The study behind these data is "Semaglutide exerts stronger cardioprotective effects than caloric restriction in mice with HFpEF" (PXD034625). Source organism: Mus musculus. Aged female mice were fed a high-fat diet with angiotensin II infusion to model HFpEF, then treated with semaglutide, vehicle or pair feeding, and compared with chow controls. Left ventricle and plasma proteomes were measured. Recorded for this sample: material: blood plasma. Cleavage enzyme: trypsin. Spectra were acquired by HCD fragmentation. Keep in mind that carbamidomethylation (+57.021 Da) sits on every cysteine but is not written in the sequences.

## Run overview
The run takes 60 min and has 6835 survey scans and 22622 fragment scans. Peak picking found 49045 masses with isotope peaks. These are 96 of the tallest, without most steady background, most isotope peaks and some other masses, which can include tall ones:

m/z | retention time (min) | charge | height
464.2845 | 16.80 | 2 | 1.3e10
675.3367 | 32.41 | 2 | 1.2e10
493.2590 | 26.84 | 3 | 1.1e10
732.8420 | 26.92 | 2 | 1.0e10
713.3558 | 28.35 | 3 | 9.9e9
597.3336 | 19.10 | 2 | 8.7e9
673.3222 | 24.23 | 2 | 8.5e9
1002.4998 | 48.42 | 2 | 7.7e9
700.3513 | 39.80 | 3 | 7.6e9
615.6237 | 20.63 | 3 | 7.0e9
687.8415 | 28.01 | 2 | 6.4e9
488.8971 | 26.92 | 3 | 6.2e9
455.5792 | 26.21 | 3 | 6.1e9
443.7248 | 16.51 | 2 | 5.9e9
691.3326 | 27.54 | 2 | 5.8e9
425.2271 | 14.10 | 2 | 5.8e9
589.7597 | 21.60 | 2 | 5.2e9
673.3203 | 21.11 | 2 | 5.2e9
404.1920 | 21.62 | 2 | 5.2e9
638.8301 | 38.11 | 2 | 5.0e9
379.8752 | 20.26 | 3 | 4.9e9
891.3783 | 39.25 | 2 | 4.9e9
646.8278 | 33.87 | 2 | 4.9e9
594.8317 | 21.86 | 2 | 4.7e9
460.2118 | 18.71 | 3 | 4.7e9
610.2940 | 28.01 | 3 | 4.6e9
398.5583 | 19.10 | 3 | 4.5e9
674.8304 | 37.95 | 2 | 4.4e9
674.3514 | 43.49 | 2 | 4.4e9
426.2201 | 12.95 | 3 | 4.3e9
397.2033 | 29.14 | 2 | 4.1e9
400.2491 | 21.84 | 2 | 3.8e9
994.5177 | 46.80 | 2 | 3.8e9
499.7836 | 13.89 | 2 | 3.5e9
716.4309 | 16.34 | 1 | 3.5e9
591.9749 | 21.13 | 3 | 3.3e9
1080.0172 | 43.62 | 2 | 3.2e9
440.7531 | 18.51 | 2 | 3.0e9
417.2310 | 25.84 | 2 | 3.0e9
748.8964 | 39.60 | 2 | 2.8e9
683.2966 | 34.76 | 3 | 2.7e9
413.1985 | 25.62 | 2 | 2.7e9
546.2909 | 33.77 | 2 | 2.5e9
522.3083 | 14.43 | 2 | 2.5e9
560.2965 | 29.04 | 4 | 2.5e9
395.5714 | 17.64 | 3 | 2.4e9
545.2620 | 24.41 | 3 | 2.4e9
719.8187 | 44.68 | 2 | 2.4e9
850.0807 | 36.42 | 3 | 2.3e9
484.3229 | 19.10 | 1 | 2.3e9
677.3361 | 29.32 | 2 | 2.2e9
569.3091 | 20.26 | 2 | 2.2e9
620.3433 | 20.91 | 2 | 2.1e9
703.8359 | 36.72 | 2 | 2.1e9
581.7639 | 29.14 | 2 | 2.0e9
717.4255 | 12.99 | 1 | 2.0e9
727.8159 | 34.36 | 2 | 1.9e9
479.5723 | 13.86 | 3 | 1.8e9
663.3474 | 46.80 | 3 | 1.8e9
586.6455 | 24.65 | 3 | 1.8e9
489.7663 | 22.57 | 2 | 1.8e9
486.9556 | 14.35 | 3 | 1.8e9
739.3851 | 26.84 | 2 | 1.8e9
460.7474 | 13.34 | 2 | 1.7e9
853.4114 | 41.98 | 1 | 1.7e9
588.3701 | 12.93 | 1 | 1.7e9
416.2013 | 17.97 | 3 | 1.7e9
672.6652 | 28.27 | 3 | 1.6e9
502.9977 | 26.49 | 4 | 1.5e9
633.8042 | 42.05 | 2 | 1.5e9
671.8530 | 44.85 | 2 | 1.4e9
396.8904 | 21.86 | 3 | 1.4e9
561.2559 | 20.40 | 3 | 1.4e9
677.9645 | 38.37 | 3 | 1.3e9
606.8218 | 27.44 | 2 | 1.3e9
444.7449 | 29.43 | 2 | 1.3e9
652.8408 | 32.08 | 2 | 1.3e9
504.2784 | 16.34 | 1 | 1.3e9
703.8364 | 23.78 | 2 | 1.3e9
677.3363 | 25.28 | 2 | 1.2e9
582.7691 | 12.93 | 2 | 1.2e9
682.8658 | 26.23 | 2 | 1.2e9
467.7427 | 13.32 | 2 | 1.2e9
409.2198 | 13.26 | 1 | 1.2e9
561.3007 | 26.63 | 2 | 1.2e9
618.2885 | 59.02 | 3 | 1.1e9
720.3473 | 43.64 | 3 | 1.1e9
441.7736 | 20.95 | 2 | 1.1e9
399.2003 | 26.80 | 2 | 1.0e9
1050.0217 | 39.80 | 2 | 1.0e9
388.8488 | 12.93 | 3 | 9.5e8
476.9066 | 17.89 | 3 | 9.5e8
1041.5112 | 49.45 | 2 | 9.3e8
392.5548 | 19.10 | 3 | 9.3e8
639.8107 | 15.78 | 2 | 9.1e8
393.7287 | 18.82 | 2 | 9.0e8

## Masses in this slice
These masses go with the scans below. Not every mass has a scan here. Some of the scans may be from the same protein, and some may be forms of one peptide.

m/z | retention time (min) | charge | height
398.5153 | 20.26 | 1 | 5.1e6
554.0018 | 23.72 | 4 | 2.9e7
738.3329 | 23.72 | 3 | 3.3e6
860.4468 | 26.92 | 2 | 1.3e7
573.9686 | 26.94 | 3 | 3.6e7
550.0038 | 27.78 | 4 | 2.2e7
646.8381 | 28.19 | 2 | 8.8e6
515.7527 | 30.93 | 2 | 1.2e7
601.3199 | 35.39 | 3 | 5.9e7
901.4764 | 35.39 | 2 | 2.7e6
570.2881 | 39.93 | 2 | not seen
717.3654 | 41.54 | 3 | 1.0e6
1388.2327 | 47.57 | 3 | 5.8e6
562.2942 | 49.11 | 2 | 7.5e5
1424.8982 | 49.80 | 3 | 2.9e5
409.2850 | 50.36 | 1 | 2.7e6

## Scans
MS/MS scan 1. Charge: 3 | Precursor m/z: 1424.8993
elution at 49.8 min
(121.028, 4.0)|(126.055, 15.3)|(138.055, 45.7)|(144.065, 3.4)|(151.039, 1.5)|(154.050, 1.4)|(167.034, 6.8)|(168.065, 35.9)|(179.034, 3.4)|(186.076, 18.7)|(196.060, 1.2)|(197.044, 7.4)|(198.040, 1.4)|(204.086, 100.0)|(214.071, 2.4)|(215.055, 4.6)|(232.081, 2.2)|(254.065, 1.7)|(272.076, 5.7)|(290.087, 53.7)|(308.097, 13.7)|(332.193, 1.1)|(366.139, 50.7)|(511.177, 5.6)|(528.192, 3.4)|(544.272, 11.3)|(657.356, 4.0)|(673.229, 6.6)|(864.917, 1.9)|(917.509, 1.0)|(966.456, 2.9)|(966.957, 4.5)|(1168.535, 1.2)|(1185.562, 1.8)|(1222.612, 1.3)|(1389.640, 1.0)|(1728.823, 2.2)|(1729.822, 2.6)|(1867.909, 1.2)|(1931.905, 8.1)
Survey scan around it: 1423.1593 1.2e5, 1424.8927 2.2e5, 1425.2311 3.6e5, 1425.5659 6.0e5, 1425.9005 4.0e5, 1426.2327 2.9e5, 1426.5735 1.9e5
Peak annotations:
| m/z | ion |
|---|---|
| 204.086 | ox HexNAc |
| 290.087 | ox NeuGc-H2O |
| 366.139 | ox HexHexNAc |
| 138.055 | ox HexNAc fragment |
| 168.065 | ox HexNAc-2H2O |
| 186.076 | ox HexNAc-H2O |
| 308.097 | ox NeuGc |
| 544.272 | y5 |
| 1931.905 | Y1 |
| 966.957 | Y1++ 13C |
| 657.356 | y6 |
| 144.065 | ox HexNAc fragment |
| 528.192 | ox Hex2HexNAc |
| 966.456 | Y1++ |
| 1729.822 | Y0 13C |
| 1728.823 | Y0 |
| 864.917 | Y0++ |
| 1185.562 | b11 |
| 1222.612 | y11 |
| 1168.535 | b11-NH3 |
| 332.193 | y3 |
| 917.509 | y8 |
Sequences that fit:
1. YTGN(+2543.85)ASAM(+15.99)FILPDQGK [fairly confident]
Protein: a variant or close relative of Serine protease inhibitor A3N (Serpina3n, Q91WP6)

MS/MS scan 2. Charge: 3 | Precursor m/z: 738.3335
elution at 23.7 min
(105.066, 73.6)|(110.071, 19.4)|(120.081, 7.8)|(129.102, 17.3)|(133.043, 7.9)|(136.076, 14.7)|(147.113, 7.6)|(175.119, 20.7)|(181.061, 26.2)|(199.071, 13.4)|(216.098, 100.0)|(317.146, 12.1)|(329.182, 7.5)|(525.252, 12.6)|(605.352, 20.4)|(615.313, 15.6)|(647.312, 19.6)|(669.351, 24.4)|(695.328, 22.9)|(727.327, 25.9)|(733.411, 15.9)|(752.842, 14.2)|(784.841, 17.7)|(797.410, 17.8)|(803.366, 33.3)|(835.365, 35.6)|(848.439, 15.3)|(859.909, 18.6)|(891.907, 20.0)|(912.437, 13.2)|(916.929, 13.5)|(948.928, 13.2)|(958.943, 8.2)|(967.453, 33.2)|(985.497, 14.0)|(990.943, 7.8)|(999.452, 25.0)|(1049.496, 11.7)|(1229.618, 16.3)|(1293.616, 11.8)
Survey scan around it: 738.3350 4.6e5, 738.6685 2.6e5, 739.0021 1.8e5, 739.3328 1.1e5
Peak annotations:
| m/z | ion |
|---|---|
| 216.098 | b2 |
| 835.365 | y13++ |
| 803.366 | y13-CH4SO++ |
| 967.453 | y16-CH4SO++ |
| 727.327 | y11++ |
| 999.452 | y16++ |
| 669.351 | y5 |
| 695.328 | y11-CH4SO++ |
| 175.119 | y1 |
| 605.352 | y5-CH4SO |
| 891.907 | y14++ |
| 647.312 | y10++ |
| 110.071 | immonium H |
| 859.909 | y14-CH4SO++ |
| 797.410 | y6 |
| 784.841 | y12++ |
| 1229.618 | y10-CH4SO |
| 733.411 | y6-CH4SO |
| 615.313 | y10-CH4SO++ |
| 848.439 | y7-CH4SO |
| 752.842 | y12-CH4SO++ |
| 985.497 | y8-CH4SO |
| 916.929 | y15-CH4SO++ |
| 199.071 | b2-NH3 |
| 948.928 | y15++ |
| 912.437 | y7 |
| 525.252 | y8++ |
| 317.146 | b3 |
| 1293.616 | y10 |
| 1049.496 | y8 |
| 133.043 | immonium C(cam) |
| 990.943 | y16-NH3++ |
| 120.081 | immonium F |
| 329.182 | int. TNL |
Sequences that fit:
1. SQTNLTDCPFHDQPHLM(+15.99)R [confident]
Protein: Cystatin-C (Cst3, P21460)

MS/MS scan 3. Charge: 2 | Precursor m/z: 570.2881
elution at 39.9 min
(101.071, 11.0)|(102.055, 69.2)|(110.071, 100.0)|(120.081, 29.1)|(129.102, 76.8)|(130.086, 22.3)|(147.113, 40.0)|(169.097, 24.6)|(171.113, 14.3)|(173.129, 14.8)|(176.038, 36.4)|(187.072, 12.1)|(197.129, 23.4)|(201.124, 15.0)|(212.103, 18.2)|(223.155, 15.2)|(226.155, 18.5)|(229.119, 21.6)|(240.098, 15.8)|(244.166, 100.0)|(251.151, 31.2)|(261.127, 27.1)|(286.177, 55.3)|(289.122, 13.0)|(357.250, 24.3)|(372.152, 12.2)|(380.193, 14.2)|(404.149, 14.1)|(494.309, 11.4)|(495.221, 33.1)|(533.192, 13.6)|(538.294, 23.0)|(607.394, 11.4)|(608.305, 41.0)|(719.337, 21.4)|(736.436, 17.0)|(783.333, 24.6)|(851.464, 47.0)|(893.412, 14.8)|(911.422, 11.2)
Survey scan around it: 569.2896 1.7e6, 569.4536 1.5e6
Peak annotations:
| m/z | ion |
|---|---|
| 110.071 | immonium H |
| 244.166 | y2 |
| 129.102 | y1-H2O |
| 102.055 | immonium E |
| 851.464 | y7 |
| 147.113 | y1 |
| 176.038 | b1 |
| 495.221 | int. DELH |
| 251.151 | int. LH |
| 261.127 | a2 |
| 783.333 | b6 |
| 357.250 | y3 |
| 538.294 | parent-CH4SO++ |
| 130.086 | y1-NH3 |
| 229.119 | int. ID |
| 719.337 | b6-CH4SO |
| 226.155 | y2-H2O |
| 736.436 | y6 |
| 223.155 | int. LH-CO |
| 201.124 | int. ID-CO |
| 380.193 | int. ELH |
| 404.149 | b3 |
| 533.192 | b4 |
| 289.122 | b2 |
| 494.309 | y4 |
| 607.394 | y5 |
Sequences that fit:
1. (+27.99)-M(+15.99)IDELHLPK [fairly confident]
Protein: Serine protease inhibitor A3N (Serpina3n, Q91WP6)

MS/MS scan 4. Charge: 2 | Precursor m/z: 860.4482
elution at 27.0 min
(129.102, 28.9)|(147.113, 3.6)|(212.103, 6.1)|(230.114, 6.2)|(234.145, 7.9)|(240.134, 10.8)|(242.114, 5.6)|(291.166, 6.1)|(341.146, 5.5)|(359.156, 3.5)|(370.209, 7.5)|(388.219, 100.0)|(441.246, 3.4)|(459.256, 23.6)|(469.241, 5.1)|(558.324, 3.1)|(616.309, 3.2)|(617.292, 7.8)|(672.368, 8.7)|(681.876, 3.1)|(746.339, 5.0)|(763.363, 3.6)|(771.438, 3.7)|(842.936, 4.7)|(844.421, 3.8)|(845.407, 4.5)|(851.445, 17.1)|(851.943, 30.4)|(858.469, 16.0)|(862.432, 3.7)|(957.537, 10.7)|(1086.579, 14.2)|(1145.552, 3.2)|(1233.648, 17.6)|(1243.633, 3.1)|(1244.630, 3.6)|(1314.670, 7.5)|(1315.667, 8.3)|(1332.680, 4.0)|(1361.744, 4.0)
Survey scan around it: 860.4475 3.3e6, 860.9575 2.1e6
Peak annotations:
| m/z | ion |
|---|---|
| 388.219 | y4 |
| 851.943 | parent-NH3++ |
| 129.102 | y1-H2O |
| 459.256 | y5 |
| 1233.648 | y12 |
| 851.445 | parent-H2O++ |
| 858.469 | y9 |
| 1086.579 | y11 |
| 957.537 | y10 |
| 672.368 | y7 |
| 1315.667 | b12-H2O 13C |
| 234.145 | y2 |
| 617.292 | b5-NH3 |
| 1314.670 | b12-H2O |
| 370.209 | y4-H2O |
| 230.114 | b2 |
| 212.103 | b2-H2O |
| 291.166 | y3 |
| 242.114 | int. PGS |
| 341.146 | b3-H2O |
| 469.241 | b4-H2O |
| 746.339 | b6-NH3 |
| 845.407 | b7-NH3 |
| 1361.744 | y13 |
| 1332.680 | b12 |
| 844.421 | b7-H2O |
| 862.432 | b7 |
| 771.438 | y8 |
| 763.363 | b6 |
| 147.113 | y1 |
| 1244.630 | b11-H2O 13C |
| 359.156 | b3 |
| 441.246 | y5-H2O |
| 1145.552 | b10-NH3 |
| 616.309 | b5-H2O |
| 1243.633 | b11-H2O |
| 558.324 | y6 |
Sequences that fit:
1. QTEKFEVSVNVAPGSK [confident]
Protein: Inter alpha-trypsin inhibitor, heavy chain 4 (Itih4, A6X935)

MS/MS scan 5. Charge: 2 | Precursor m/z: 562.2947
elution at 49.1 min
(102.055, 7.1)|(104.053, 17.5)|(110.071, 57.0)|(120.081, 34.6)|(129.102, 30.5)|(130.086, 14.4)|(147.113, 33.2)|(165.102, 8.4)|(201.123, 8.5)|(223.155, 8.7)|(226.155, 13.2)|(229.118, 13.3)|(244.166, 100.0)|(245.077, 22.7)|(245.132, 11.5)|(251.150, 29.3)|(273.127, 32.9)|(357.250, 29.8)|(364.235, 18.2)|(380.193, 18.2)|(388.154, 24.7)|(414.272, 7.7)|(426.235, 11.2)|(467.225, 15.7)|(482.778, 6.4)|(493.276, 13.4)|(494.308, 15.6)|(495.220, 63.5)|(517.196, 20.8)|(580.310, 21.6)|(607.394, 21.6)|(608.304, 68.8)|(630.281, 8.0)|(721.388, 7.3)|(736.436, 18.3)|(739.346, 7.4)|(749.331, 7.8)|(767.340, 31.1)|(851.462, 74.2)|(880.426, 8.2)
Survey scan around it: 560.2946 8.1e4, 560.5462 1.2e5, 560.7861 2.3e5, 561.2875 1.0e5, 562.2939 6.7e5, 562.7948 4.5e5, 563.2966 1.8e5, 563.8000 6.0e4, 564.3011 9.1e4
Against scan 3, this peptide measures about 15.99 Da lighter. The peaks in common include scan 3's y1, y2, y3, y4, y5, y6 and y7. Shifted by that mass: scan 3's b3 to 388.154, b4 to 517.196, b6 to 767.340.
Peak annotations:
| m/z | ion |
|---|---|
| 244.166 | y2 |
| 851.462 | y7 |
| 495.220 | int. DELH |
| 110.071 | immonium H |
| 147.113 | y1 |
| 273.127 | b2 |
| 767.340 | b6 |
| 129.102 | y1-H2O |
| 357.250 | y3 |
| 251.150 | int. LH |
| 388.154 | b3 |
| 245.077 | int. DE |
| 607.394 | y5 |
| 517.196 | b4 |
| 736.436 | y6 |
| 364.235 | int. LHL |
| 380.193 | int. ELH |
| 104.053 | immonium M |
| 494.308 | y4 |
| 130.086 | y1-NH3 |
| 493.276 | int. ELHL |
| 229.118 | int. ID |
| 226.155 | y2-H2O |
| 245.132 | a2 |
| 426.235 | y7++ |
| 223.155 | int. LH-CO |
| 201.123 | int. ID-CO |
| 880.426 | b7 |
| 630.281 | b5 |
| 749.331 | b6-H2O |
| 739.346 | a6 |
| 102.055 | immonium E |
| 482.778 | y8++ |
Sequences that fit:
1. (+27.99)-MIDELHLPK [fairly confident]
Protein: Serine protease inhibitor A3N (Serpina3n, Q91WP6)

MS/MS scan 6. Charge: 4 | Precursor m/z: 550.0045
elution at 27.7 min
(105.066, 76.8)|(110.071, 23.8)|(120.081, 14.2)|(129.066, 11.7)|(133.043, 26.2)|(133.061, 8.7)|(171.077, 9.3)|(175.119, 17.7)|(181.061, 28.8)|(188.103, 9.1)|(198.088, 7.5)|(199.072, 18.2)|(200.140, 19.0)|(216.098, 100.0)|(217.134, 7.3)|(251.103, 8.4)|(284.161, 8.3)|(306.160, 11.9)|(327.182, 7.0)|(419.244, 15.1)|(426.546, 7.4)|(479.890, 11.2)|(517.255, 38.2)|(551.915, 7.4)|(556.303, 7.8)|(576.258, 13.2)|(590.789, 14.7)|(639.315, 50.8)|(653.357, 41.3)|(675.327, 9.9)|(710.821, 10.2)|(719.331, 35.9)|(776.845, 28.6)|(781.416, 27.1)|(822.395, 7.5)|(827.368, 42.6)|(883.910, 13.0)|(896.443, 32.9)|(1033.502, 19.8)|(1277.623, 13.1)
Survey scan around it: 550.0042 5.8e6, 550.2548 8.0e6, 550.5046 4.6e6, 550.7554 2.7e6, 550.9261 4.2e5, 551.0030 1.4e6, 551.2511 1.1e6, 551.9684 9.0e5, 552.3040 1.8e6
Against scan 2, the neutral mass is about 15.99 Da lighter. Shared peaks include scan 2's b2 and y1. Shifted by that mass, divided by the ion's charge: that scan's y5 to 653.357, y6 to 781.416, y7 to 896.443, y8 to 1033.502, y8++ to 517.255.
Peak annotations:
| m/z | ion |
|---|---|
| 216.098 | b2 |
| 639.315 | y10++ |
| 827.368 | y13++ |
| 653.357 | y5 |
| 517.255 | y8++ |
| 719.331 | y11++ |
| 896.443 | y7 |
| 776.845 | y12++ |
| 781.416 | y6 |
| 133.043 | immonium C(cam) |
| 110.071 | immonium H |
| 1033.502 | y8 |
| 199.072 | b2-NH3 |
| 175.119 | y1 |
| 419.244 | y3 |
| 590.789 | y9++ |
| 120.081 | immonium F |
| 1277.623 | y10 |
| 883.910 | y14++ |
| 306.160 | y2 |
| 479.890 | y11+++ |
| 710.821 | y11-NH3++ |
| 188.103 | a2 |
| 556.303 | y4 |
| 198.088 | b2-H2O |
| 426.546 | y10+++ |
| 551.915 | y13+++ |
| 327.182 | y5++ |
Sequences that fit:
1. SQTNLTDCPFHDQPHLMR [confident]
Protein: Cystatin-C (Cst3, P21460)

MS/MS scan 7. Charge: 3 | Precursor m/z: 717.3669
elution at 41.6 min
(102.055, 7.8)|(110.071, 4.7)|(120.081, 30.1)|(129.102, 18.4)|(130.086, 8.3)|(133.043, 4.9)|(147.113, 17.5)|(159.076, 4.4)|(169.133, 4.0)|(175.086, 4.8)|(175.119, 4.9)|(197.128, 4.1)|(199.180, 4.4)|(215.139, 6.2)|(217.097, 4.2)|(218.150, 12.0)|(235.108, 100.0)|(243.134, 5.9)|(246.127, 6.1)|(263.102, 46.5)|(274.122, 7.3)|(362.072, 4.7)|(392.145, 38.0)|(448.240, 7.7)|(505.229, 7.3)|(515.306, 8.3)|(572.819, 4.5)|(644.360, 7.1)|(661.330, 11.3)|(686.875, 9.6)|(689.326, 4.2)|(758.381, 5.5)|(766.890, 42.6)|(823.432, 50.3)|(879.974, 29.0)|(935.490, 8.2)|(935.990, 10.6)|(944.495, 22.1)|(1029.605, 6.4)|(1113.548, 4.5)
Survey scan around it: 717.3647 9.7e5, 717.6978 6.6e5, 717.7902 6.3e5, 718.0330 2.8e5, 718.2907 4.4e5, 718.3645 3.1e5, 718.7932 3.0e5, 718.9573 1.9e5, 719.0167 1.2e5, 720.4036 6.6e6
Peak annotations:
| m/z | ion |
|---|---|
| 235.108 | a2 |
| 823.432 | y14++ |
| 263.102 | b2 |
| 766.890 | y13++ |
| 392.145 | b3 |
| 120.081 | immonium F |
| 879.974 | y15++ |
| 944.495 | y16++ |
| 129.102 | y1-H2O |
| 147.113 | y1 |
| 218.150 | y2 |
| 935.990 | y16-NH3++ |
| 686.875 | y12++ |
| 130.086 | y1-NH3 |
| 515.306 | y9++ |
| 935.490 | y16-H2O++ |
| 102.055 | immonium E |
| 448.240 | y4 |
| 274.122 | int. LC |
| 505.229 | b4 |
| 644.360 | y6 |
| 1029.605 | y9 |
| 215.139 | int. EL-CO |
| 246.127 | int. LC-CO |
| 243.134 | int. EL |
| 758.381 | y13-NH3++ |
| 133.043 | immonium C(cam) |
| 572.819 | y10++ |
| 197.128 | int. PV |
| 169.133 | int. PV-CO |
Sequences that fit:
1. DFELLCLDDTRKPVTEAK [confident]
Protein: Lactotransferrin (Ltf, P08071)

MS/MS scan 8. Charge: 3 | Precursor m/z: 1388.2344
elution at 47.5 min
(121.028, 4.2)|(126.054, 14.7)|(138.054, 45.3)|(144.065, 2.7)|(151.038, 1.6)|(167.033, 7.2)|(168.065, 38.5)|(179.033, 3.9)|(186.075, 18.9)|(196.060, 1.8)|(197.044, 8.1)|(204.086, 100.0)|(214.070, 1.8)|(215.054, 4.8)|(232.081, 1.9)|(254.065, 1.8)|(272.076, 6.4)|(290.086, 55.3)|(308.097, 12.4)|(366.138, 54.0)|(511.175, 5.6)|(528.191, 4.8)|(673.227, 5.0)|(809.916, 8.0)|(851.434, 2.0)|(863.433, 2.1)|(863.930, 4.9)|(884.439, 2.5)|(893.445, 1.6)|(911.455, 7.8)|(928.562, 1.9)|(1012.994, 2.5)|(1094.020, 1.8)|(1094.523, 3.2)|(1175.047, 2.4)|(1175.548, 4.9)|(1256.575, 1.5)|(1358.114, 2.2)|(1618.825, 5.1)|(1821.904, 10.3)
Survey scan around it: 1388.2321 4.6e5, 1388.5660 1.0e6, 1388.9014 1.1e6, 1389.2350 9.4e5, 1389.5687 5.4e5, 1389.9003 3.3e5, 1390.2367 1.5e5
Peak annotations: none
Sequences that fit: unassigned

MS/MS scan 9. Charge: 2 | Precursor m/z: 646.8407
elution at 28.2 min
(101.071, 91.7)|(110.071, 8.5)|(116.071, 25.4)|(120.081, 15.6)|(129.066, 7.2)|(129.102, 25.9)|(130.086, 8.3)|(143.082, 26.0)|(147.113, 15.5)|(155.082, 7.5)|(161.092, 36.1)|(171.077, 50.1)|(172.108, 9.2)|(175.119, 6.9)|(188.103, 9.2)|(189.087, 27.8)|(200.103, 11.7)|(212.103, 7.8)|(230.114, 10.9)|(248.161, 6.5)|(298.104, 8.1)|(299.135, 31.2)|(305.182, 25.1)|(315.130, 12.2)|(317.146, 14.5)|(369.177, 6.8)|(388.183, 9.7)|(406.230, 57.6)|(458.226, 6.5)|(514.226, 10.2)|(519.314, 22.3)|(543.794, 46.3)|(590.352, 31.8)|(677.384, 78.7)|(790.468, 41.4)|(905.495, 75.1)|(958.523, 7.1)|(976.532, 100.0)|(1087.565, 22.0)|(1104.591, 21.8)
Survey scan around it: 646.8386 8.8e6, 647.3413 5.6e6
Peak annotations:
| m/z | ion |
|---|---|
| 976.532 | y10 |
| 101.071 | immonium Q |
| 677.384 | y7 |
| 905.495 | y9 |
| 406.230 | y4 |
| 171.077 | b2-H2O |
| 543.794 | y11-H2O++ |
| 790.468 | y8 |
| 161.092 | a2 |
| 590.352 | y6 |
| 299.135 | b3-H2O |
| 189.087 | b2 |
| 129.102 | y1-H2O |
| 305.182 | y3 |
| 519.314 | y5 |
| 1087.565 | y11-NH3 |
| 1104.591 | y11 |
| 147.113 | y1 |
| 317.146 | b3 |
| 315.130 | int. QAD |
| 200.103 | int. QA |
| 230.114 | int. TQ |
| 388.183 | b4 |
| 172.108 | int. QA-CO |
| 130.086 | y1-NH3 |
| 212.103 | int. TQ-H2O |
| 958.523 | y10-H2O |
| 248.161 | y2 |
Sequences that fit:
1. STQADLSAITGTK [confident]
Protein: Serine protease inhibitor A3N (Serpina3n, Q91WP6) (or a close relative)

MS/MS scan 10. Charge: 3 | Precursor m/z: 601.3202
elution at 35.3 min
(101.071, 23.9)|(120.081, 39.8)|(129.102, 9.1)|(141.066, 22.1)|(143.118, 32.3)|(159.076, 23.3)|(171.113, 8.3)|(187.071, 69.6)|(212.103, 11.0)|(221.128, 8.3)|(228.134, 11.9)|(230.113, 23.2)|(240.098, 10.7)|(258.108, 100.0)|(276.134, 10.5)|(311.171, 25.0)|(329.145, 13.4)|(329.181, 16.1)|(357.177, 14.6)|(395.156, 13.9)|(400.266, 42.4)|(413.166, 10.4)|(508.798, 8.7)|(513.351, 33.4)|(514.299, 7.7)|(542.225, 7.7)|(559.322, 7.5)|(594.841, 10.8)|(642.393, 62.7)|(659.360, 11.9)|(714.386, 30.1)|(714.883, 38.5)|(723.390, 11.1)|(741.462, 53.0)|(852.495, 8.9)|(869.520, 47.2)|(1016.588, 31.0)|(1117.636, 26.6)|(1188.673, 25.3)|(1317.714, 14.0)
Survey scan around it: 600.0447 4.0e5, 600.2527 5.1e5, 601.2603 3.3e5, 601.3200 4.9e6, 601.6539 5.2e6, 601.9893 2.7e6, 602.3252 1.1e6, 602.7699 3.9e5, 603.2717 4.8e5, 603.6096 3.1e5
Peak annotations:
| m/z | ion |
|---|---|
| 258.108 | b3 |
| 187.071 | b2 |
| 642.393 | y5 |
| 741.462 | y6 |
| 869.520 | y7 |
| 400.266 | y3 |
| 120.081 | immonium F |
| 714.883 | y12-NH3++ |
| 513.351 | y4 |
| 143.118 | int. AV-CO |
| 1016.588 | y8 |
| 714.386 | y12-H2O++ |
| 1117.636 | y9 |
| 1188.673 | y10 |
| 101.071 | immonium Q |
| 159.076 | a2 |
| 230.113 | a3 |
| 329.181 | a4 |
| 357.177 | b4 |
| 1317.714 | y11 |
| 329.145 | int. QEA |
| 659.360 | y11++ |
| 228.134 | int. VQ |
| 723.390 | y12++ |
| 594.841 | y10++ |
| 240.098 | b3-H2O |
| 276.134 | int. FQ |
| 129.102 | y1-H2O |
| 852.495 | y7-NH3 |
| 508.798 | y8++ |
| 171.113 | int. AV |
| 559.322 | y9++ |
Sequences that fit:
1. ADAVQEATFQVELPRK [confident]
Protein: Inter alpha-trypsin inhibitor, heavy chain 4 (Itih4, A6X935)

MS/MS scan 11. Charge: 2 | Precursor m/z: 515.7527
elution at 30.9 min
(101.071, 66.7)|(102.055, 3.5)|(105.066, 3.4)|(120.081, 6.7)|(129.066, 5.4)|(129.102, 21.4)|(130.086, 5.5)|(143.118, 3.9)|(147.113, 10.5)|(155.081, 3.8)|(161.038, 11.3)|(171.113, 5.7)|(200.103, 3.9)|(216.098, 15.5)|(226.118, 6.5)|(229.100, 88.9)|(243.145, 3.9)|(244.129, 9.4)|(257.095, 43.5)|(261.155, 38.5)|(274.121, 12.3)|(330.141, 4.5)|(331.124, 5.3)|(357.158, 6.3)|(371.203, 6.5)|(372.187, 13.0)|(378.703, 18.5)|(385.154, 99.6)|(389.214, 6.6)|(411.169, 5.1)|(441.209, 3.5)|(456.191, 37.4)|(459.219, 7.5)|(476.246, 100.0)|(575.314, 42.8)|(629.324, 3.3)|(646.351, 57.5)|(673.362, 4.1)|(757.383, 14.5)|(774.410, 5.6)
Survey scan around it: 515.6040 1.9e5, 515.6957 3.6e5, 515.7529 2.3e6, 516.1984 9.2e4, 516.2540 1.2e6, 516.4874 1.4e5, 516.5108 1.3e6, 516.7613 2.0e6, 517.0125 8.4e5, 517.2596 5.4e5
Peak annotations:
| m/z | ion |
|---|---|
| 476.246 | y4 |
| 385.154 | b3 |
| 101.071 | immonium Q |
| 646.351 | y6 |
| 575.314 | y5 |
| 261.155 | y2 |
| 456.191 | b4 |
| 129.102 | y1-H2O |
| 216.098 | int. SQ |
| 757.383 | y7 |
| 372.187 | y3-NH3 |
| 274.121 | b2 |
| 147.113 | y1 |
| 244.129 | y2-NH3 |
| 459.219 | y4-NH3 |
| 389.214 | y3 |
| 371.203 | y3-H2O |
| 357.158 | a3 |
| 171.113 | int. AV |
| 130.086 | y1-NH3 |
| 330.141 | int. SQN |
| 143.118 | int. AV-CO |
| 243.145 | y2-H2O |
| 629.324 | y6-NH3 |
Sequences that fit:
1. CIQ(-17.03)AVSQNK [leaning]
Protein: Complement C2 (Gm20547, B8JJN0), if the peptide is right

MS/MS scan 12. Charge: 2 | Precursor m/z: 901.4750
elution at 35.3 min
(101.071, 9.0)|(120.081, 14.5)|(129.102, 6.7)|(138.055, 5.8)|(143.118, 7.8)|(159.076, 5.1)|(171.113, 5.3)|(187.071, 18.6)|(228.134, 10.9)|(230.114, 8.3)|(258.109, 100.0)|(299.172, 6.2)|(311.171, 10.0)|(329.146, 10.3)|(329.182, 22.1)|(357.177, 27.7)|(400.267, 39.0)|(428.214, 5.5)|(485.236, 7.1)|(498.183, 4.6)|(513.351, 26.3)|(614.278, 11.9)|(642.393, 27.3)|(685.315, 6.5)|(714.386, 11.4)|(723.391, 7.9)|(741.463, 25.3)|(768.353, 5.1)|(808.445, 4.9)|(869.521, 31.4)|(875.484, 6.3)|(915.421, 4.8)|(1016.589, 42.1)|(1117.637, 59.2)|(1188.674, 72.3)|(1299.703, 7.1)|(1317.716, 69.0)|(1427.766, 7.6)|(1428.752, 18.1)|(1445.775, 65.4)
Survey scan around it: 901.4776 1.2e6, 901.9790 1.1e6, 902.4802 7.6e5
Same neutral mass as scan 10, in a different charge state and at about the same time. Recurring here: scan 10's y5, y6, y7, y8, y9, y10, y11 and y12++.
Peak annotations:
| m/z | ion |
|---|---|
| 258.109 | b3 |
| 1188.674 | y10 |
| 1317.716 | y11 |
| 1445.775 | y12 |
| 1117.637 | y9 |
| 1016.589 | y8 |
| 400.267 | y3 |
| 869.521 | y7 |
| 357.177 | b4 |
| 642.393 | y5 |
| 513.351 | y4 |
| 741.463 | y6 |
| 329.182 | a4 |
| 187.071 | b2 |
| 1428.752 | y12-NH3 |
| 120.081 | immonium F |
| 614.278 | b6 |
| 714.386 | y12-H2O++ |
| 228.134 | int. VQ |
| 329.146 | int. QEA |
| 101.071 | immonium Q |
| 230.114 | a3 |
| 723.391 | y12++ |
| 143.118 | int. AV-CO |
| 1427.766 | y12-H2O |
| 1299.703 | y11-H2O |
| 485.236 | b5 |
| 129.102 | y1-H2O |
| 685.315 | b7 |
| 299.172 | int. AVQ |
| 428.214 | int. AVQE |
| 171.113 | int. AV |
| 768.353 | b8-H2O |
| 159.076 | a2 |
| 808.445 | y14++ |
| 915.421 | b9-H2O |
Sequences that fit:
1. ADAVQEATFQVELPRK [confident]
Protein: Inter alpha-trypsin inhibitor, heavy chain 4 (Itih4, A6X935)

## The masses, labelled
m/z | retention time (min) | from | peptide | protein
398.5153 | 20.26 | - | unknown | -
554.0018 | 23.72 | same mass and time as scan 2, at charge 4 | SQTNLTDCPFHDQPHLM(+15.99)R | Cst3
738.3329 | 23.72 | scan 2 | SQTNLTDCPFHDQPHLM(+15.99)R | Cst3
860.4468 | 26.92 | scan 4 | QTEKFEVSVNVAPGSK | Itih4
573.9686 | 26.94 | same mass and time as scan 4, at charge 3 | QTEKFEVSVNVAPGSK | Itih4
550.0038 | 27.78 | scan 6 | SQTNLTDCPFHDQPHLMR | Cst3
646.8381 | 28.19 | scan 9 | STQADLSAITGTK | Serpina3n (or a close relative)
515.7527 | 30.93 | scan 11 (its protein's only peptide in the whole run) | CIQ(-17.03)AVSQNK (uncertain) | Complement C2 (B8JJN0), if the peptide is right (rests on one peptide)
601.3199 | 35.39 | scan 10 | ADAVQEATFQVELPRK | Itih4
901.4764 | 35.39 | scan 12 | ADAVQEATFQVELPRK | Itih4
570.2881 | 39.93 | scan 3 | (+27.99)-M(+15.99)IDELHLPK | Serpina3n
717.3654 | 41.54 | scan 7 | DFELLCLDDTRKPVTEAK | Ltf
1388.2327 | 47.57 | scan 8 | unknown | -
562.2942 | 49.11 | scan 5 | (+27.99)-MIDELHLPK | Serpina3n
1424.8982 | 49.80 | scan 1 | YTGN(+2543.85)ASAM(+15.99)FILPDQGK | a variant or close relative of Serpina3n
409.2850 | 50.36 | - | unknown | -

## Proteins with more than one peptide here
- Scans 1, 3, 5 and 9: 3 peptides of Serine protease inhibitor A3N (Serpina3n, Q91WP6) or of its close relatives.
- Scans 4, 10 and 12: 2 peptides of Inter alpha-trypsin inhibitor, heavy chain 4 (Itih4, A6X935). These scans cover residues 61-76 and 124-139 of its 942 residues.